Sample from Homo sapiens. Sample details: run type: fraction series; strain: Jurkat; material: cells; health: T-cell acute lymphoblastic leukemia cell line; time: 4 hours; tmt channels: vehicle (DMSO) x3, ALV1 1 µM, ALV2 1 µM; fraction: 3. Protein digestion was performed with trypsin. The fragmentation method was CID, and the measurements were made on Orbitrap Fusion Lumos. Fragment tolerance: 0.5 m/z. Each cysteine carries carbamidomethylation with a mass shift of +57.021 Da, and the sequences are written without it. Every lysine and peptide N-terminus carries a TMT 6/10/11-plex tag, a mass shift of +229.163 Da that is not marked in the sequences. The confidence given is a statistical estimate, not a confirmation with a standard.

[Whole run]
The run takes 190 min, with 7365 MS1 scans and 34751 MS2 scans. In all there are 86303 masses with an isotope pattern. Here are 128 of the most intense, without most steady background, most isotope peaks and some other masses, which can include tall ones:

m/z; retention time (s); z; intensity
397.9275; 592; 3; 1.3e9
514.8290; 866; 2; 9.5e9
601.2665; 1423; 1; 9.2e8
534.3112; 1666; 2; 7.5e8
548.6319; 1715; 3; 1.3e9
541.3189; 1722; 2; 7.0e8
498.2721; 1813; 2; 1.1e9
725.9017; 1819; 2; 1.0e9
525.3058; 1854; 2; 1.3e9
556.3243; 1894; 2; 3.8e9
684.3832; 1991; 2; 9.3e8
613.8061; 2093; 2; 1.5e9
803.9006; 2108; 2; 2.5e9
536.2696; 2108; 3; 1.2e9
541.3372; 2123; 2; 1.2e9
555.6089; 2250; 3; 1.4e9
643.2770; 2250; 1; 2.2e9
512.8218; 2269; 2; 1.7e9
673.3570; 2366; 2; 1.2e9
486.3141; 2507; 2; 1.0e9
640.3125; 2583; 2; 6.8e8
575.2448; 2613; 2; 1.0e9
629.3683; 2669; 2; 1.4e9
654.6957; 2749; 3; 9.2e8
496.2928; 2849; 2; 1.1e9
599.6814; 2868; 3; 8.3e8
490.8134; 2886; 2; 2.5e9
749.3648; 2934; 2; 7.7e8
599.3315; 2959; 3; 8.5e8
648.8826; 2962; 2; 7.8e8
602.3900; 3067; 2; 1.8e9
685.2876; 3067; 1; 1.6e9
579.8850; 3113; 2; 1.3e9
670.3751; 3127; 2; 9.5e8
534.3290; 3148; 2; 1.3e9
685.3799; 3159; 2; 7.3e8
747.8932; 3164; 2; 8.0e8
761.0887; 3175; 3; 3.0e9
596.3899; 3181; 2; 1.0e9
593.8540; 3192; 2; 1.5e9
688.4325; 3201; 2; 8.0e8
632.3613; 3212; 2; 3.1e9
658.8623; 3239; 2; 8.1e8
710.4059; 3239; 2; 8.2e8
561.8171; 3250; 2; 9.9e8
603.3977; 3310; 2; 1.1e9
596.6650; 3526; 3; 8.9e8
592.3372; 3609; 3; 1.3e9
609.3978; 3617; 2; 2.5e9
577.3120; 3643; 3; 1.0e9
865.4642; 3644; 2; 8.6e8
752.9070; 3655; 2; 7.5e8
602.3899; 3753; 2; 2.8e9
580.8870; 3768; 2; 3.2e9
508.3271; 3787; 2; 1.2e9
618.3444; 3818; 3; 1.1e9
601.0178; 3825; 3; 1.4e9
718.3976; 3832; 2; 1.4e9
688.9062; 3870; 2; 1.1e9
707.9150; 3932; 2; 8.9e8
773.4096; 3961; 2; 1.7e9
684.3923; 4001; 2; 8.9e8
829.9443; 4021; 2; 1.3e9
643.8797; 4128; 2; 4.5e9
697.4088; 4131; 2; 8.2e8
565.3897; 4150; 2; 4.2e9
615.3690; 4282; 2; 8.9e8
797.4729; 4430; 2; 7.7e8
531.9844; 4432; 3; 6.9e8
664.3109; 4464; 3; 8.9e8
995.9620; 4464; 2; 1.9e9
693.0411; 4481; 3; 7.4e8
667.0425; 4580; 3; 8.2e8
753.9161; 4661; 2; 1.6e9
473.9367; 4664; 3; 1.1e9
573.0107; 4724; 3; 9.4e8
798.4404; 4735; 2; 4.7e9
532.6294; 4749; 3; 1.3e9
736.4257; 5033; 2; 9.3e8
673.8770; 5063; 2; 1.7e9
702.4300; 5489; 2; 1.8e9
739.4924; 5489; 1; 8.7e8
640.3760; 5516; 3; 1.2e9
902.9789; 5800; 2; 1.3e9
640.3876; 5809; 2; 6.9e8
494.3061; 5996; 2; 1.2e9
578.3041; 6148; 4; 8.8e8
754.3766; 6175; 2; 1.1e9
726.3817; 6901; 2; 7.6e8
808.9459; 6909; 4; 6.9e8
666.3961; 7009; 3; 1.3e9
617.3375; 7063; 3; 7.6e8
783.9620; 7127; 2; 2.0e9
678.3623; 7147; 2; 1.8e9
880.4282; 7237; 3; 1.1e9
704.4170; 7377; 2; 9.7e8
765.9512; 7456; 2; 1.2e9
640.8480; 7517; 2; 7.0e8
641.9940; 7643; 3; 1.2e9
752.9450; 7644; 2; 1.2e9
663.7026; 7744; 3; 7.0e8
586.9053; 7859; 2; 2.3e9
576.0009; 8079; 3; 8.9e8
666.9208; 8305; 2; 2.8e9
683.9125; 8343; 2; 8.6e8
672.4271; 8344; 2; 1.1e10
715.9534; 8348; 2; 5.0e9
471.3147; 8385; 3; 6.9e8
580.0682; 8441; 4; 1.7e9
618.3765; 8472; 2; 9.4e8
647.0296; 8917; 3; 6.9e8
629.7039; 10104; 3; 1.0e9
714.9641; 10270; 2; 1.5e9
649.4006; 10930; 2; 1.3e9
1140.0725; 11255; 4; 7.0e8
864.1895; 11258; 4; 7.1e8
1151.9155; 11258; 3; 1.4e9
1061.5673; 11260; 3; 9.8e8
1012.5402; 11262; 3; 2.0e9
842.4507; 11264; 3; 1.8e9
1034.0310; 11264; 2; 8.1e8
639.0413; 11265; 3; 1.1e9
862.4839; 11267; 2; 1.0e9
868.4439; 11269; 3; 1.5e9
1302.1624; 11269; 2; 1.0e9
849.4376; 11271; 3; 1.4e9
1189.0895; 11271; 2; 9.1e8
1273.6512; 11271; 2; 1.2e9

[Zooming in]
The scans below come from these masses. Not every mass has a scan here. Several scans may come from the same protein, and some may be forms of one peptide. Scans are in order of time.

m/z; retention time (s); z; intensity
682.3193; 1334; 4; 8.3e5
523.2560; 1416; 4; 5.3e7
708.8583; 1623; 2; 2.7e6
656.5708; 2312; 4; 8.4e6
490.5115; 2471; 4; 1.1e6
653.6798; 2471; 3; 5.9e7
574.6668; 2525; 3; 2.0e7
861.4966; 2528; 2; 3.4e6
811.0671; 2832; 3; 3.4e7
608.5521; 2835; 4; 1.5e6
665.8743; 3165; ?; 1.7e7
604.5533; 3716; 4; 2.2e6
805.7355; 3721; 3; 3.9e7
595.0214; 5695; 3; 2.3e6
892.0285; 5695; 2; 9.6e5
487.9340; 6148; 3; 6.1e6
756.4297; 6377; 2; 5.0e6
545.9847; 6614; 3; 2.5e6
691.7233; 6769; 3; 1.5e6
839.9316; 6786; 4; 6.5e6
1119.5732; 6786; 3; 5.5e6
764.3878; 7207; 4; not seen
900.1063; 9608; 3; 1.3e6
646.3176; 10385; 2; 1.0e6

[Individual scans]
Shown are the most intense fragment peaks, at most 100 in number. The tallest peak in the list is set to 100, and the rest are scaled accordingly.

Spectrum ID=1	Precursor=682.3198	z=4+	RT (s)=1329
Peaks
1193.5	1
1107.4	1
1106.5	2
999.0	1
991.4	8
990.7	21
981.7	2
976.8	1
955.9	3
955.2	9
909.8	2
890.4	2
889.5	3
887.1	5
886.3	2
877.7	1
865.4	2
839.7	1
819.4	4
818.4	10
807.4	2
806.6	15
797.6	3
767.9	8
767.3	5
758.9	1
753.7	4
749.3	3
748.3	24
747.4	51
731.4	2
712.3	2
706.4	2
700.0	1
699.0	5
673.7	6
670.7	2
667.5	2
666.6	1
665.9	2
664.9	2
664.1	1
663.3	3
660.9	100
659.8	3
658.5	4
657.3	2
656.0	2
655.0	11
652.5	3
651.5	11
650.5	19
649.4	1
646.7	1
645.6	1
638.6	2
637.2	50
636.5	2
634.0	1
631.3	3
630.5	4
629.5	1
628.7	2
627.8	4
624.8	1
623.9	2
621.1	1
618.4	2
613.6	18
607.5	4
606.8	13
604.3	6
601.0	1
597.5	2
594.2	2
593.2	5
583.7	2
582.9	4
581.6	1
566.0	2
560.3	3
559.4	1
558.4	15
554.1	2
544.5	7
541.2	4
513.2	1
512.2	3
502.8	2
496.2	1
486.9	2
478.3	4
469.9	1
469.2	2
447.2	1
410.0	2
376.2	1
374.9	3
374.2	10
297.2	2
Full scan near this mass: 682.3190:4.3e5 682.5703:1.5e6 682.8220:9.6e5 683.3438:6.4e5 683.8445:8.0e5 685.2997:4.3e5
Matched peaks:
* 374.2 = y(7)^2
* 558.4 = b(7)^2
* 593.2 = y(5)
* 594.2 = y(5)+i
* 606.8 = b(8)^2
* 613.6 = b(14)^3
* 618.4 = b(3)
* 637.2 = y(18)^3 or b(15)^3
* 660.9 = b(16)^3
* 663.3 = b(9)^2
* 731.4 = b(4)
* 747.4 = y(7)
* 748.3 = y(7)+i
* 806.6 = y(16)^2
* 818.4 = y(8) or b(5)
* 889.5 = y(9)
* 890.4 = y(9)+i
* 955.2 = y(18)^2 or b(15)^2
* 990.7 = b(16)^2
Top candidate: NCNLSHCPIAHSGCAAPGPASYR (prob. 99%)
Source protein: Transcription cofactor vestigial-like protein 4 (VGLL4, Q14135)

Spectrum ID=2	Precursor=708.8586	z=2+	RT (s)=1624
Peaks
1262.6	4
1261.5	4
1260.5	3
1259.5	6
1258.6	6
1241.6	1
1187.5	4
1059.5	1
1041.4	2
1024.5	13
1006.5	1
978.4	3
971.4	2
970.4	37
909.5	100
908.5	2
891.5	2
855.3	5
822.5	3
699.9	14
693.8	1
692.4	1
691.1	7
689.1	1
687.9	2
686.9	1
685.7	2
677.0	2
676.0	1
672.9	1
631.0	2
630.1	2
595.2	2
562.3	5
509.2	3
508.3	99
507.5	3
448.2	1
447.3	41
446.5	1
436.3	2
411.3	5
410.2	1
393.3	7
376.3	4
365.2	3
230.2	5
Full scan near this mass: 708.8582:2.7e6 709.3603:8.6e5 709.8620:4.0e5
Matched peaks: none
Top candidate: no reliable match

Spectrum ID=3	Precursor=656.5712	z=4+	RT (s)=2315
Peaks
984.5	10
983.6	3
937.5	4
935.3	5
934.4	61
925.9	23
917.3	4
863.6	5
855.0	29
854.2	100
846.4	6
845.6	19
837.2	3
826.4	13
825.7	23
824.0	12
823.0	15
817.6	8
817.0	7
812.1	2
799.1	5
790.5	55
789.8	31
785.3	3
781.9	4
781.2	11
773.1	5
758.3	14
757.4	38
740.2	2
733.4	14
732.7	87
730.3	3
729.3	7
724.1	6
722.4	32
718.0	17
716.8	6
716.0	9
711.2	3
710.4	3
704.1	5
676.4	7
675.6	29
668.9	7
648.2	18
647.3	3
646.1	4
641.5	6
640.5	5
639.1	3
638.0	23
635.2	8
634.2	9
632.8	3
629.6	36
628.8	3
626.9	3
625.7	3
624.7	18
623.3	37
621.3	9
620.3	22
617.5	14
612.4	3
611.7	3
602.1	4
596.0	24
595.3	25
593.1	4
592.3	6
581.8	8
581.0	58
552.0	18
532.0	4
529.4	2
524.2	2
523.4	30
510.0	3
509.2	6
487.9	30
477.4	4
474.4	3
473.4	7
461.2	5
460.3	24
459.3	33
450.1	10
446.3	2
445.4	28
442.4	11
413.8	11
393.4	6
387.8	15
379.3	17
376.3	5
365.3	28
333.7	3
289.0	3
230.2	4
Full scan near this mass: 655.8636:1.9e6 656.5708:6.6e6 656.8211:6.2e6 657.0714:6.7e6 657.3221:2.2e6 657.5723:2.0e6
Matched peaks:
* 376.3 = y(1)
* 379.3 = b(4)^2
* 459.3 = b(5)^2
* 473.4 = y(2)
* 474.4 = y(2)+i
* 487.9 = b(6)^2
* 523.4 = b(7)^2 or y(7)^2
* 552.0 = y(8)^2
* 581.0 = b(8)^2
* 592.3 = a(3)
* 595.3 = y(9)^2
* 620.3 = b(3)
* 621.3 = b(3)+i
* 623.3 = y(15)^3
* 629.6 = y(3)
* 638.0 = b(9)^2
* 675.6 = y(10)^2
* 718.0 = b(10)^2 or b(17)^3
* 722.4 = y(17)^3
* 732.7 = y(11)^2
* 757.4 = b(4)
* 758.3 = b(4)+i
* 789.8 = b(12)^2 or y(12)^2
* 825.7 = y(13)^2
* 854.2 = y(14)^2
* 917.3 = b(5)
* 934.4 = y(15)^2
Top candidate: TECHCGADNCSGFLGVRPK (prob. 99%)
Source protein: Histone-lysine N-methyltransferase NSD3 (NSD3, Q9BZ95)

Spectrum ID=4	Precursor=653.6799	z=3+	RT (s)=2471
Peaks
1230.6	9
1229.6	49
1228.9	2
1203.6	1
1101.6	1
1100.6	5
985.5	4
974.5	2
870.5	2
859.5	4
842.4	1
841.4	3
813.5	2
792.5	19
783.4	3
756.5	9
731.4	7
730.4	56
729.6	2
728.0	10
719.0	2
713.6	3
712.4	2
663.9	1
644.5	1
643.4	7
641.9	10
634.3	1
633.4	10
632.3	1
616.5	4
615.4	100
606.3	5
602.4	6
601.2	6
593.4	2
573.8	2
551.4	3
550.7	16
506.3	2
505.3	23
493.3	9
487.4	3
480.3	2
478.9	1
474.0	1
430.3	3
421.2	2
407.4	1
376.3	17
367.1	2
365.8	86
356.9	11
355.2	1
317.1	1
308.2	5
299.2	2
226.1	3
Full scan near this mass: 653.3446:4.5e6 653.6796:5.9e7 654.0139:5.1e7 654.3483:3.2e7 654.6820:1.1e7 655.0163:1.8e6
Matched peaks:
* 365.8 = y(4)^2
* 376.3 = y(1)
* 430.3 = y(5)^2
* 480.3 = b(2)
* 487.4 = y(2)-H2O
* 493.3 = b(7)^2
* 505.3 = y(2)
* 506.3 = y(2)+i
* 550.7 = b(8)^2
* 606.3 = b(9)-H2O^2
* 615.4 = a(3) or b(9)^2
* 633.4 = y(3)
* 634.3 = y(3)+i
* 643.4 = b(3)
* 644.5 = b(3)+i
* 719.0 = b(11)-H2O^2
* 728.0 = b(11)^2
* 730.4 = y(4)
* 756.5 = b(4)
* 783.4 = b(12)-H2O^2
* 792.5 = b(12)^2
* 813.5 = b(5)
* 841.4 = y(5)-H2O
* 842.4 = y(5)-H2O+i
* 859.5 = y(5)
* 870.5 = b(6)
* 985.5 = b(7)
* 1100.6 = b(8)
* 1101.6 = b(8)+i
* 1203.6 = y(9)
* 1229.6 = b(9)
* 1230.6 = b(9)+i
Top candidate: HLYIGGDDEPQEK (prob. 99%)
Source protein: DNA ligase 4 (LIG4, P49917)

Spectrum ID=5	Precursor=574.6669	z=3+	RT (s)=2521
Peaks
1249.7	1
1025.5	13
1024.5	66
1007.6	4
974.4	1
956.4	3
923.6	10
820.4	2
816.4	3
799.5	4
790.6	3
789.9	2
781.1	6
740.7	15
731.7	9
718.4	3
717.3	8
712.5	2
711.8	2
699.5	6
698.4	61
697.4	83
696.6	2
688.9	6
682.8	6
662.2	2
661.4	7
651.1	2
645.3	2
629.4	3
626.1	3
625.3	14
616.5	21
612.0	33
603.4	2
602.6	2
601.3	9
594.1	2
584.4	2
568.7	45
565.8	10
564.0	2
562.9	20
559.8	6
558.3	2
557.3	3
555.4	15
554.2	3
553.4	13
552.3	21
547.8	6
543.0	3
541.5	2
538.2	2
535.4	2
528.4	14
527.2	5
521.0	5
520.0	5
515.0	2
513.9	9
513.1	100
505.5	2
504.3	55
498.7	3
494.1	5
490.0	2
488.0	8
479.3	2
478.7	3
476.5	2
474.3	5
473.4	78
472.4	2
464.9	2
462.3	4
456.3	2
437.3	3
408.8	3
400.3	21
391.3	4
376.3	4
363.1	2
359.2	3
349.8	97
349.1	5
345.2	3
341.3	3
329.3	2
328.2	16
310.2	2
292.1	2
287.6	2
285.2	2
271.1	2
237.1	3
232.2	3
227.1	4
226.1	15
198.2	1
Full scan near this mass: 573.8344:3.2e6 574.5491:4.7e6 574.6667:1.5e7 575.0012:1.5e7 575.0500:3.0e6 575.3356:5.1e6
Matched peaks:
* 237.1 = y(2)^2
* 349.8 = y(4)^2
* 359.2 = b(1)
* 376.3 = y(1)
* 400.3 = y(5)^2
* 462.3 = b(6)^2
* 473.4 = y(2)
* 474.3 = y(2)+i
* 513.1 = b(7)^2 or y(7)^2
* 552.3 = b(8)-H2O^2 or b(3)-NH3
* 568.7 = p-H2O^3
* 601.3 = y(3)
* 616.5 = b(9)-H2O^2
* 697.4 = b(4)
* 698.4 = y(4)
* 699.5 = y(4)+i
* 799.5 = y(5)
* 923.6 = b(6)
* 1024.5 = b(7)
* 1249.7 = b(9)
Top candidate: EPIQPETPQPK (prob. 99%)
Source protein: DNA primase large subunit (PRIM2, P49643)

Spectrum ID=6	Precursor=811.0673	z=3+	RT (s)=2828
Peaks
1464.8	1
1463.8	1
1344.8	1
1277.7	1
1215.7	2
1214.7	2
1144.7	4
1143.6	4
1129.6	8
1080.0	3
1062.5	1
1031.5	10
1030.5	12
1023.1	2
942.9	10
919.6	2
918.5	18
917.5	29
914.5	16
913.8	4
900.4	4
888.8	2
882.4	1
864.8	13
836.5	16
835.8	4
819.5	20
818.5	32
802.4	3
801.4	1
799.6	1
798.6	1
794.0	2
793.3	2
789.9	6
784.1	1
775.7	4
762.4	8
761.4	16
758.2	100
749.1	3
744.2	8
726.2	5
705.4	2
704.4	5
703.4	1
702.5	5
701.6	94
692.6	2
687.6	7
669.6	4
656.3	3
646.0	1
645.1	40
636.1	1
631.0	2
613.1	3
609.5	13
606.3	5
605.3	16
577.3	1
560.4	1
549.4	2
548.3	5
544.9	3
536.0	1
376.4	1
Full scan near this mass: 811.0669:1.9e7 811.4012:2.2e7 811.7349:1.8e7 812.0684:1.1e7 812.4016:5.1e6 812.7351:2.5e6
Matched peaks:
* 544.9 = b(8)^2
* 548.3 = y(4)
* 549.4 = y(4)+i
* 605.3 = y(5)
* 606.3 = y(5)+i
* 609.5 = b(9)^2
* 645.1 = b(10)^2
* 656.3 = b(4)
* 701.6 = b(11)^2
* 704.4 = y(6)
* 705.4 = y(6)+i
* 749.1 = b(12)-H2O^2
* 758.2 = b(12)^2
* 761.4 = y(7)
* 762.4 = y(7)+i
* 818.5 = y(8)
* 819.5 = y(8)+i
* 835.8 = b(14)^2
* 864.8 = b(15)^2
* 900.4 = y(9)-NH3
* 914.5 = b(16)^2
* 917.5 = y(9)
* 918.5 = y(9)+i
* 942.9 = b(17)^2
* 1030.5 = y(10)
* 1031.5 = y(10)+i
* 1143.6 = y(11)
* 1214.7 = y(12)
Top candidate: AM[+15.9949]AHCGSQEALIVGGVGCNVR (prob. 99%)
Source protein: tRNA N6-adenosine threonylcarbamoyltransferase (OSGEP, Q9NPF4)

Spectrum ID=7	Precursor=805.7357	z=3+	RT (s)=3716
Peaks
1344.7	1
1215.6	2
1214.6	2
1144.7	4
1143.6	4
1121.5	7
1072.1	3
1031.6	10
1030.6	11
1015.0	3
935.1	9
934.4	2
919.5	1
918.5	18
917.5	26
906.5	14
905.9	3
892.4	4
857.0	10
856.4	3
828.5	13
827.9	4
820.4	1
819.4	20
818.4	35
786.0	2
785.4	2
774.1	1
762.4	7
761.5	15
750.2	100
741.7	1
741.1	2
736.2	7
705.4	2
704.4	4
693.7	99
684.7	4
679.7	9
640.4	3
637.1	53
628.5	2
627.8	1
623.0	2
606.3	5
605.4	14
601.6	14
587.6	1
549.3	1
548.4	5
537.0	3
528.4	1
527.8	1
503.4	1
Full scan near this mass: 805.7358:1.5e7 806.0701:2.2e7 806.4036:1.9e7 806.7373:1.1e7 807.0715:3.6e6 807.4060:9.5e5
Relative to scan 6, the neutral mass is about 15.99 Da lighter. Shared peaks include scan 6's y(5), y(6), y(7), y(8), y(9), y(10), y(11) and y(12). Moved by the same mass, divided by the ion's charge: that scan's b(4) to 640.4, b(9)^2 to 601.6, b(10)^2 to 637.1, b(11)^2 to 693.7, b(12)^2 to 750.2.
Matched peaks:
* 548.4 = y(4)
* 549.3 = y(4)+i
* 601.6 = b(9)^2
* 605.4 = y(5)
* 606.3 = y(5)+i
* 637.1 = b(10)^2
* 640.4 = b(4)
* 693.7 = b(11)^2
* 704.4 = y(6)
* 705.4 = y(6)+i
* 750.2 = b(12)^2
* 761.5 = y(7)
* 762.4 = y(7)+i
* 818.4 = y(8)
* 819.4 = y(8)+i
* 827.9 = b(14)^2
* 856.4 = b(15)^2
* 905.9 = b(16)^2
* 917.5 = y(9)
* 918.5 = y(9)+i
* 934.4 = b(17)^2
* 1015.0 = b(18)^2
* 1030.6 = y(10)
* 1143.6 = y(11)
* 1144.7 = y(11)+i
* 1214.6 = y(12)
Top candidate: AMAHCGSQEALIVGGVGCNVR (prob. 99%)
Source protein: tRNA N6-adenosine threonylcarbamoyltransferase (OSGEP, Q9NPF4)

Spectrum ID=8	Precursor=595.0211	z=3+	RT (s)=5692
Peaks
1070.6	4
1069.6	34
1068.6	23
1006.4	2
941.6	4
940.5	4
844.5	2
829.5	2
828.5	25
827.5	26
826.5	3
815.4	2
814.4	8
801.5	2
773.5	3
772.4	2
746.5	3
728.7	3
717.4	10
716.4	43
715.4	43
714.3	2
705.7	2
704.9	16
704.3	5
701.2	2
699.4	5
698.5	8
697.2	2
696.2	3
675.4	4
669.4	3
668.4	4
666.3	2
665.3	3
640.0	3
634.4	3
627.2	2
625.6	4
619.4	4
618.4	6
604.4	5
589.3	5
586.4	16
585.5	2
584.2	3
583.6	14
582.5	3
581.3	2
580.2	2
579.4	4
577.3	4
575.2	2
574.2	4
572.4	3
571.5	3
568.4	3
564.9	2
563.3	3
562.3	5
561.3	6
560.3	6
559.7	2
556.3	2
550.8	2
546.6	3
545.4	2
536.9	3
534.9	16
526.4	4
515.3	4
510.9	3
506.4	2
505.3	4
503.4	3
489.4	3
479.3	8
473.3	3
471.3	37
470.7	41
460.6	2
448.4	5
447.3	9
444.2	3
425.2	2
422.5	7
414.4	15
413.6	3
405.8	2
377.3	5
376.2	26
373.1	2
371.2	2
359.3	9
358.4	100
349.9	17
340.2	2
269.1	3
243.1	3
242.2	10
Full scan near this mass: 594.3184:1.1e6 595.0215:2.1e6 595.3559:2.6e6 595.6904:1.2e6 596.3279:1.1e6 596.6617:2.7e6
Matched peaks:
* 358.4 = y(5)^2
* 376.2 = y(1)
* 377.3 = y(1)+i
* 414.4 = b(5)^2
* 447.3 = y(2)
* 470.7 = b(6)^2
* 471.3 = b(2)
* 534.9 = b(7)^2
* 561.3 = y(3)
* 583.6 = b(8)^2
* 586.4 = b(3)
* 618.4 = y(4)
* 698.5 = y(5)-NH3
* 715.4 = y(5)
* 827.5 = b(5)
* 940.5 = b(6)
* 1068.6 = b(7)
Top candidate: LQN[+0.9840]LQLQPGNAK (prob. 90%)
Source protein: Sterol carrier protein 2 (SCP2, P22307)

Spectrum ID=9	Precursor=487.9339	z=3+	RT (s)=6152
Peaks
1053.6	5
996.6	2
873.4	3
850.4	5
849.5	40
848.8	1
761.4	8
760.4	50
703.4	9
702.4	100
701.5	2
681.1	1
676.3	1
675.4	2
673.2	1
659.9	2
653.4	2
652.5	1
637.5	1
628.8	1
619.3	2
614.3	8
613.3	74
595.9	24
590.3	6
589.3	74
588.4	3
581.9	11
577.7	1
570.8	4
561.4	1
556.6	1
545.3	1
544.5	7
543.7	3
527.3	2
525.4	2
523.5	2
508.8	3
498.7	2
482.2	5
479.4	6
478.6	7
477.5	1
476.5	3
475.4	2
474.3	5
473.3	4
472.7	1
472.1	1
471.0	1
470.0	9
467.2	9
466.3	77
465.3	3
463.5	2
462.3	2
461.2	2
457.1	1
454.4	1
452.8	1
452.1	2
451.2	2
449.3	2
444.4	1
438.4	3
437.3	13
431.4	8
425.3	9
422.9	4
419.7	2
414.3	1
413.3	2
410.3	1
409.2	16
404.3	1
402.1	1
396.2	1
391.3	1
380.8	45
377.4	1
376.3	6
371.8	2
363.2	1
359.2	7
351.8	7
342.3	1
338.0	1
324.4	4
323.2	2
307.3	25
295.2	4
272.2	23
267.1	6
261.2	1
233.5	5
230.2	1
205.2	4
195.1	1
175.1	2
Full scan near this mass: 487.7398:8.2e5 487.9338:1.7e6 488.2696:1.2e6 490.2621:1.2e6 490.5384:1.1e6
Matched peaks:
* 272.2 = y(2)
* 307.3 = y(5)^2
* 359.2 = b(1)
* 380.8 = y(6)^2
* 409.2 = y(3)
* 410.3 = y(3)+i
* 425.3 = b(5)^2
* 437.3 = y(7)^2
* 462.3 = a(2)
* 466.3 = y(4)
* 467.2 = y(4)+i
* 589.3 = b(3)
* 590.3 = b(3)+i
* 595.9 = b(8)^2
* 613.3 = y(5)
* 614.3 = y(5)+i
* 702.4 = b(4)
* 703.4 = b(4)+i
* 760.4 = y(6)
* 761.4 = y(6)+i
* 849.5 = b(5)
* 850.4 = b(5)+i
* 873.4 = y(7)
* 996.6 = b(6)
* 1053.6 = b(7)
Top candidate: EMVIFFGHPR (prob. 99%)
Source protein: Kelch repeat and BTB domain-containing protein 7 (KBTBD7, Q8WVZ9) (or a close relative)

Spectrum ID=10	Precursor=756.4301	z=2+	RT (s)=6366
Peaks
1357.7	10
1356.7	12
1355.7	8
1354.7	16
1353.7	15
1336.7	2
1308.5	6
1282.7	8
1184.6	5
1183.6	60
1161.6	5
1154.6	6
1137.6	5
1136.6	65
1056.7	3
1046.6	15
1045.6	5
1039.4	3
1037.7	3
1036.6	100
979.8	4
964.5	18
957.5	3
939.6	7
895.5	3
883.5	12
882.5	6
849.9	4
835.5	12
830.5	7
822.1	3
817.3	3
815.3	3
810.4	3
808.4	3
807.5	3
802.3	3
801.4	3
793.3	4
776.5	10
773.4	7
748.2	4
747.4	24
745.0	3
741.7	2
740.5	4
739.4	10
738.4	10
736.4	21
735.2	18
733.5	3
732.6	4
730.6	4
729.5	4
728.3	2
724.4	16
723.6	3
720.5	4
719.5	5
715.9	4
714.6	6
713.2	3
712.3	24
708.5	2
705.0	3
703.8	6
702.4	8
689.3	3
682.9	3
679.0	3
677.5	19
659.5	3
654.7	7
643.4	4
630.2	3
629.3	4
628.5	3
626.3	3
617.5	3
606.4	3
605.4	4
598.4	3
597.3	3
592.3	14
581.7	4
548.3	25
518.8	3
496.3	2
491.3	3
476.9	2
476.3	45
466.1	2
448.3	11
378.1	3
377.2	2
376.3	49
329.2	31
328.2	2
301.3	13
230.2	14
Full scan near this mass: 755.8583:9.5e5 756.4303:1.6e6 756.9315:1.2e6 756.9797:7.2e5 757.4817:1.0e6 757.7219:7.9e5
Matched peaks:
* 301.3 = a(1)
* 329.2 = b(1)
* 376.3 = y(1)
* 377.2 = y(1)+i
* 448.3 = a(2)
* 476.3 = b(2)
* 491.3 = y(2)
* 518.8 = y(7)^2
* 548.3 = y(3)
* 592.3 = y(8)^2
* 677.5 = y(4)
* 736.4 = b(4)
* 747.4 = p-H2O^2
* 776.5 = y(5)
* 807.5 = a(5)
* 835.5 = b(5)
* 939.6 = y(6)
* 964.5 = b(6)
* 1036.6 = y(7)
* 1037.7 = y(7)+i
* 1136.6 = b(8)
* 1137.6 = b(8)+i
* 1183.6 = y(8)
* 1184.6 = y(8)+i
Top candidate: VFPYVEGDK (prob. 99%)
Source protein: Histone-lysine N-methyltransferase NSD3 (NSD3, Q9BZ95)

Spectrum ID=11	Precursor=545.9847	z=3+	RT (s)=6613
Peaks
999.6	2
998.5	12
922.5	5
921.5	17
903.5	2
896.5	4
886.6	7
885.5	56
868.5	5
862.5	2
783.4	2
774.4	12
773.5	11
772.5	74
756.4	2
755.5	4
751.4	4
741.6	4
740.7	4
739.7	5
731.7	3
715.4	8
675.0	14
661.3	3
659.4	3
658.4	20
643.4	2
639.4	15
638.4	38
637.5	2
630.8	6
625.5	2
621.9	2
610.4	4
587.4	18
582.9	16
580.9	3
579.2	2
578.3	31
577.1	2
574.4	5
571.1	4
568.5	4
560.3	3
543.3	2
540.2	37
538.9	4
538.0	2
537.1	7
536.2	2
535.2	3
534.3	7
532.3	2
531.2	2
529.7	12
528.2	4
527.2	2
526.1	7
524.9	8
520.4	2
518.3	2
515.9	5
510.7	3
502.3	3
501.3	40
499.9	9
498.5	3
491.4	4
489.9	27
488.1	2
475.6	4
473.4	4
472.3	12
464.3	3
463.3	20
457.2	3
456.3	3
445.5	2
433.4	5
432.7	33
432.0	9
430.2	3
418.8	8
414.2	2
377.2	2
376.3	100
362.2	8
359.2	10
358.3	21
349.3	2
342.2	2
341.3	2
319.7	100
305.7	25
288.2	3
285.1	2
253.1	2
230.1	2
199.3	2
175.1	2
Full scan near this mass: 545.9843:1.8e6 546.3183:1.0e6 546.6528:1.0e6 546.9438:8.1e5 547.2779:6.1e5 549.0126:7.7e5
Matched peaks:
* 175.1 = y(1)
* 288.2 = y(2)
* 319.7 = b(4)^2
* 342.2 = y(3)-NH3
* 359.2 = y(3) or b(1)
* 376.3 = b(5)^2
* 430.2 = b(2)
* 432.7 = b(6)^2
* 472.3 = y(4)
* 489.9 = b(7)^2
* 499.9 = y(9)^2
* 501.3 = b(3)
* 502.3 = b(3)+i
* 540.2 = p-H2O^3
* 568.5 = y(10)^2
* 582.9 = b(9)^2
* 638.4 = b(4)
* 658.4 = y(6)
* 659.4 = y(6)+i
* 675.0 = b(11)^2
* 751.4 = b(5)
* 772.5 = y(7)
* 773.5 = y(7)+i
* 885.5 = y(8)
* 886.6 = y(8)+i
* 998.5 = y(9)
* 999.6 = y(9)+i
Top candidate: EAAHLLNDALAIR (prob. 99%)
Source protein: Kinesin light chain 2 (KLC2, Q9H0B6)

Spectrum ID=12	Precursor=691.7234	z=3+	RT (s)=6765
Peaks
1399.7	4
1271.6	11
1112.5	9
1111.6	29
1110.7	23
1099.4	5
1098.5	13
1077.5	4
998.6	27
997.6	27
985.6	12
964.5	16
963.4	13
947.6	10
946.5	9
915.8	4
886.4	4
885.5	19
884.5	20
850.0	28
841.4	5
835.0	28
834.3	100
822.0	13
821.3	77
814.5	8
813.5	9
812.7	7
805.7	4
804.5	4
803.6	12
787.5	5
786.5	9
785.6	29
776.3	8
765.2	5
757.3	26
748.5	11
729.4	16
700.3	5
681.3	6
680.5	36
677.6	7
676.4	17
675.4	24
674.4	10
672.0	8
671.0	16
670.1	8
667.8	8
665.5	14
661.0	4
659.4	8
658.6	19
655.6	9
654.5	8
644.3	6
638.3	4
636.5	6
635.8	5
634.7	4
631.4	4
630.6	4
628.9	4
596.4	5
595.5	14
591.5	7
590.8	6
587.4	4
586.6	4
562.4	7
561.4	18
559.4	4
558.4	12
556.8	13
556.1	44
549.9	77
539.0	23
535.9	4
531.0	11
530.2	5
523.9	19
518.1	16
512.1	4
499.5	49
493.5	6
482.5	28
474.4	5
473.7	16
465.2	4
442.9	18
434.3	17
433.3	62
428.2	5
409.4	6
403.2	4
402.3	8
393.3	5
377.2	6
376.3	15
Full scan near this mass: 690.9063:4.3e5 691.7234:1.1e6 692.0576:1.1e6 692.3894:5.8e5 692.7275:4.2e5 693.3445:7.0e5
Matched peaks: none
Top candidate: no confident match

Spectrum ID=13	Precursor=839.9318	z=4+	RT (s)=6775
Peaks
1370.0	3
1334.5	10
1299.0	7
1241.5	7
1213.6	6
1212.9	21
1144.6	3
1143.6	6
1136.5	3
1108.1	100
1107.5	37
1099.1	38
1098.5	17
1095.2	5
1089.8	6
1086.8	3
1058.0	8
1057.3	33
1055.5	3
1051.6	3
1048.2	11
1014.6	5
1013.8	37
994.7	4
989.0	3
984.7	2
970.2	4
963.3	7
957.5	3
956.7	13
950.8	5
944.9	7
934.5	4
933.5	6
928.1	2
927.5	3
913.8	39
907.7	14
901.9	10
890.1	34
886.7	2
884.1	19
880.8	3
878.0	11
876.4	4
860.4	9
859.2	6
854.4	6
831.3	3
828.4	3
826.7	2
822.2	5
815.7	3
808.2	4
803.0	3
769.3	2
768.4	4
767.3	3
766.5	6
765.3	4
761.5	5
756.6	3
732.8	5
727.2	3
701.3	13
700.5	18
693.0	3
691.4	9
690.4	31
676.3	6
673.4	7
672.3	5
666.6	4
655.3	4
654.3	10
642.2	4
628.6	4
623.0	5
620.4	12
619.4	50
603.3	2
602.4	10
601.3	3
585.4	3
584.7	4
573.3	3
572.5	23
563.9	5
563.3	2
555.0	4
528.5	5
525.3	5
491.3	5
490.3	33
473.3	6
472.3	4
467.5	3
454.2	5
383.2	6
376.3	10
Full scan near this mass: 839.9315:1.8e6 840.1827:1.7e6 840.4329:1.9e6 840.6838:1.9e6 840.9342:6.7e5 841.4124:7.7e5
Matched peaks:
* 376.3 = y(1)
* 472.3 = y(2)-H2O
* 490.3 = y(2)
* 491.3 = y(2)+i
* 572.5 = y(9)^2 or b(4)
* 602.4 = y(3)-NH3
* 603.3 = y(3)-NH3+i
* 619.4 = y(3)
* 620.4 = y(3)+i
* 673.4 = y(4)-NH3
* 690.4 = y(4)
* 691.4 = y(4)+i
* 700.5 = b(5)
* 761.5 = y(5)
* 876.4 = y(6)
* 913.8 = y(16)^2
* 927.5 = b(15)^2
* 933.5 = y(7)
* 934.5 = y(7)+i
* 970.2 = y(17)^2
* 1013.8 = b(17)^2
* 1048.2 = b(18)-H2O^2
* 1051.6 = y(18)^2
* 1055.5 = b(8)
* 1057.3 = b(18)^2
* 1095.2 = y(19)^2
* 1098.5 = b(19)-H2O^2
* 1107.5 = b(19)^2
* 1143.6 = y(9)
* 1144.6 = y(9)+i
* 1212.9 = b(21)^2
* 1334.5 = b(24)^2
Top candidate: DAGVQPEEISYINAHATSTPLGDAAENK (prob. 99%)
Source protein: 3-oxoacyl-[acyl-carrier-protein] synthase, mitochondrial (OXSM, Q9NWU1)

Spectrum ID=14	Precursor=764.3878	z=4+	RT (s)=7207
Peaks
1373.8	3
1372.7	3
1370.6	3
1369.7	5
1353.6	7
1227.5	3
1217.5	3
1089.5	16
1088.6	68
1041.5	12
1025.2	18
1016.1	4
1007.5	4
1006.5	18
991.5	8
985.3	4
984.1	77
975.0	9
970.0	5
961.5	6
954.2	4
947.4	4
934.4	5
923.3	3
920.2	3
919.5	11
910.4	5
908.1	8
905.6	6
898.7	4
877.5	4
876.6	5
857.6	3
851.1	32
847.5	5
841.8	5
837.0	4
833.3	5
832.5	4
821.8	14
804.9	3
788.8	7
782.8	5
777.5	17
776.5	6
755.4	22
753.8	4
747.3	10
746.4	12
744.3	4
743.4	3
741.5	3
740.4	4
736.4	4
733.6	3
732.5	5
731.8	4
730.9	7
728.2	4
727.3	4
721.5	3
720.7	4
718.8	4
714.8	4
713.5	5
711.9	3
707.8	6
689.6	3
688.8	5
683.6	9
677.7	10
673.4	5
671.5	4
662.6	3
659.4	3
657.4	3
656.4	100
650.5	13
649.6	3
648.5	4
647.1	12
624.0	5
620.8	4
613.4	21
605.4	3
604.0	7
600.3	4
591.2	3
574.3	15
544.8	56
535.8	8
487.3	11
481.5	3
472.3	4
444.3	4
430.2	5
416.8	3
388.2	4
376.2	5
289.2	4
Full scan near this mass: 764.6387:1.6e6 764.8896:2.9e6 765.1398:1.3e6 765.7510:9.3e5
Matched peaks:
* 289.2 = y(3)
* 388.2 = y(4)
* 444.3 = b(2)
* 544.8 = y(11)^2
* 574.3 = y(5)
* 613.4 = b(14)^3
* 648.5 = b(4)
* 656.4 = b(15)^3 or y(6)-NH3
* 673.4 = y(6)
* 677.7 = y(13)^2 or y(19)-H2O^3
* 776.5 = b(5)
* 777.5 = b(12)^2
* 847.5 = y(8)
* 851.1 = b(13)^2
* 857.6 = y(16)^2
* 908.1 = y(17)^2
* 919.5 = b(14)^2
* 934.4 = y(9)
* 975.0 = b(15)-H2O^2
* 984.1 = b(15)^2
* 991.5 = y(10)
* 1006.5 = b(7)
* 1007.5 = b(7)+i
* 1025.2 = y(19)^2
* 1088.6 = y(11)
* 1217.5 = y(12)
Top candidate: VDFGQTEPHTVLFHEPGSSSVWVGGR (prob. 99%)
Source protein: Semaphorin-7A (SEMA7A, O75326)

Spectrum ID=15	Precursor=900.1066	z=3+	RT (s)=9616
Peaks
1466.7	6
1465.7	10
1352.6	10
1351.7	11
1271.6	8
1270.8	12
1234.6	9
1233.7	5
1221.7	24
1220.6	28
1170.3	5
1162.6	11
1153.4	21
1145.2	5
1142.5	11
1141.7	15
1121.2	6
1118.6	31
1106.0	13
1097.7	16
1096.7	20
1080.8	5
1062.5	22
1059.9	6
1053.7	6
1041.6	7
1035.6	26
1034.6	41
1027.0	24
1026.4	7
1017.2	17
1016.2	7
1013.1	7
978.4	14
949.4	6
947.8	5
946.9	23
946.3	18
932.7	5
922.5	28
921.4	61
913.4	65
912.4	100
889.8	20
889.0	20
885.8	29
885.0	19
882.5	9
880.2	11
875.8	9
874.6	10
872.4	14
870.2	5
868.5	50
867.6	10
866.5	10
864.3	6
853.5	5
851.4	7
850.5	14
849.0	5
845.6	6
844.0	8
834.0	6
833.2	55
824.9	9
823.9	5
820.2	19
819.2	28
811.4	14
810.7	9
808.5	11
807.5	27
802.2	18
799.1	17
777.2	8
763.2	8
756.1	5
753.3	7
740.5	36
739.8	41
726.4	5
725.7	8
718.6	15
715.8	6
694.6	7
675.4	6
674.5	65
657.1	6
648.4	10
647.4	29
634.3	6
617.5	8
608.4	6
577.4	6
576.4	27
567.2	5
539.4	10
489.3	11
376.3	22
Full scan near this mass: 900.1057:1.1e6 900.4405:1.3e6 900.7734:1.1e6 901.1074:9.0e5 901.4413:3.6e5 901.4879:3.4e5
Matched peaks:
* 376.3 = y(1)
* 489.3 = y(2)
* 576.4 = y(3)
* 577.4 = y(3)+i
* 634.3 = b(3)
* 647.4 = y(4)
* 648.4 = y(4)+i
* 674.5 = b(9)^2
* 739.8 = b(10)^2
* 802.2 = y(11)^2
* 807.5 = y(5)
* 808.5 = y(5)+i
* 823.9 = b(11)-H2O^2
* 833.2 = b(11)^2
* 845.6 = y(12)^2
* 885.0 = y(13)-H2O^2
* 912.4 = b(5)
* 913.4 = b(5)+i
* 921.4 = y(6)
* 922.5 = y(6)+i
* 946.3 = b(13)^2
* 1026.4 = b(14)^2
* 1034.6 = y(7)
* 1035.6 = y(7)+i
* 1062.5 = b(15)^2
* 1220.6 = y(8)
* 1221.7 = y(8)+i
* 1233.7 = b(8)
* 1351.7 = y(9)
* 1352.6 = y(9)+i
* 1465.7 = y(10)
* 1466.7 = y(10)+i
Top candidate: MLCYDPSHNMWLNCASLK (prob. 99%)
Source protein: Kelch repeat and BTB domain-containing protein 7 (KBTBD7, Q8WVZ9)

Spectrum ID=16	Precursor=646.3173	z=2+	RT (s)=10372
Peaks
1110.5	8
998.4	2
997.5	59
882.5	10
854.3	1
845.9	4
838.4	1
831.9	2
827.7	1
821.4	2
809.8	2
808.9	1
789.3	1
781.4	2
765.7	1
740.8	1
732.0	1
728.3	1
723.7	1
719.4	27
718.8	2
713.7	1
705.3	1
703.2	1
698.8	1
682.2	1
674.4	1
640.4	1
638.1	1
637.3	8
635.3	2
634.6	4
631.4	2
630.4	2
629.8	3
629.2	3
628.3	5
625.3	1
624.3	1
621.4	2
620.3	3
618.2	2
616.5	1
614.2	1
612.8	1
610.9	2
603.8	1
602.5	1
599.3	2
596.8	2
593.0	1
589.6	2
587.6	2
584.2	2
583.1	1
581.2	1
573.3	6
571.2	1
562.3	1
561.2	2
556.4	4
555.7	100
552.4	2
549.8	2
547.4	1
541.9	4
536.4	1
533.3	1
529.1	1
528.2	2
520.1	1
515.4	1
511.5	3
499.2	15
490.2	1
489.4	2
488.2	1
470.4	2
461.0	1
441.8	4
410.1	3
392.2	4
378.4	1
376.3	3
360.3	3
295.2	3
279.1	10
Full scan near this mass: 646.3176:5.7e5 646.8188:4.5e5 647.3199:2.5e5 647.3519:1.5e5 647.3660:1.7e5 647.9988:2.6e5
Matched peaks:
* 295.2 = y(2)
* 392.2 = y(3)-H2O
* 410.1 = y(3)
* 489.4 = b(2)
* 573.3 = y(4)
* 620.3 = b(3)
* 637.3 = p-H2O^2
* 719.4 = b(4)
* 882.5 = b(5)
* 997.5 = b(6)
* 998.4 = b(6)+i
* 1110.5 = b(7)
Top candidate: VCMVYDLY (prob. 99%)
Source protein: Bifunctional purine biosynthesis protein ATIC (ATIC, P31939)

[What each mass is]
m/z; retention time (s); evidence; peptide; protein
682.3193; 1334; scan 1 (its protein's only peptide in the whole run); NCNLSHCPIAHSGCAAPGPASYR; VGLL4 (rests on one peptide)
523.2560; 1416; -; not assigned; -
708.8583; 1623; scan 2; not assigned; -
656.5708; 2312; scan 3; TECHCGADNCSGFLGVRPK; NSD3
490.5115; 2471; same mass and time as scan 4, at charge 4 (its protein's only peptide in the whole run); HLYIGGDDEPQEK; LIG4 (rests on one peptide)
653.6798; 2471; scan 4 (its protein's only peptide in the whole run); HLYIGGDDEPQEK; LIG4 (rests on one peptide)
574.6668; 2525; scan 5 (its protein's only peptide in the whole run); EPIQPETPQPK; PRIM2 (rests on one peptide)
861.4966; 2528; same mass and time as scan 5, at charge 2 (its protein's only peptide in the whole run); EPIQPETPQPK; PRIM2 (rests on one peptide)
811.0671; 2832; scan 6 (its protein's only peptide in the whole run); AM[+15.9949]AHCGSQEALIVGGVGCNVR; OSGEP (rests on one peptide)
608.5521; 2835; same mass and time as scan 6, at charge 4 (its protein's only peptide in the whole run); AM[+15.9949]AHCGSQEALIVGGVGCNVR; OSGEP (rests on one peptide)
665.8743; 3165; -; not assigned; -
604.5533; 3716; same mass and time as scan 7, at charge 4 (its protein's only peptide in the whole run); AMAHCGSQEALIVGGVGCNVR; OSGEP (rests on one peptide)
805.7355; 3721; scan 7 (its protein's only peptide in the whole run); AMAHCGSQEALIVGGVGCNVR; OSGEP (rests on one peptide)
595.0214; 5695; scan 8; LQN[+0.9840]LQLQPGNAK; SCP2
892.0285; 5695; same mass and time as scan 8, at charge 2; LQN[+0.9840]LQLQPGNAK; SCP2
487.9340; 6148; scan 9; EMVIFFGHPR; KBTBD7 (or a close relative)
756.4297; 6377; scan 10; VFPYVEGDK; NSD3
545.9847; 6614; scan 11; EAAHLLNDALAIR; KLC2
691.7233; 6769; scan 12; not assigned; -
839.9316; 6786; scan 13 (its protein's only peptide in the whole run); DAGVQPEEISYINAHATSTPLGDAAENK; OXSM (rests on one peptide)
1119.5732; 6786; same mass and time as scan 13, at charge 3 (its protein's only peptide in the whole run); DAGVQPEEISYINAHATSTPLGDAAENK; OXSM (rests on one peptide)
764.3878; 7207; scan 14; VDFGQTEPHTVLFHEPGSSSVWVGGR; SEMA7A
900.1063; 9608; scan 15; MLCYDPSHNMWLNCASLK; KBTBD7
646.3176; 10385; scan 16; VCMVYDLY; ATIC

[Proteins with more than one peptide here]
- Scans 3 and 10: 2 peptides of Histone-lysine N-methyltransferase NSD3 (NSD3, Q9BZ95). These scans cover residues 1016-1024 and 1271-1289 of its 1437 residues.
- Scans 9 and 15: 2 peptides of Kelch repeat and BTB domain-containing protein 7 (KBTBD7, Q8WVZ9). These scans cover residues 344-353 and 494-511 of its 684 residues. 1 of the peptides could also come from a close relative.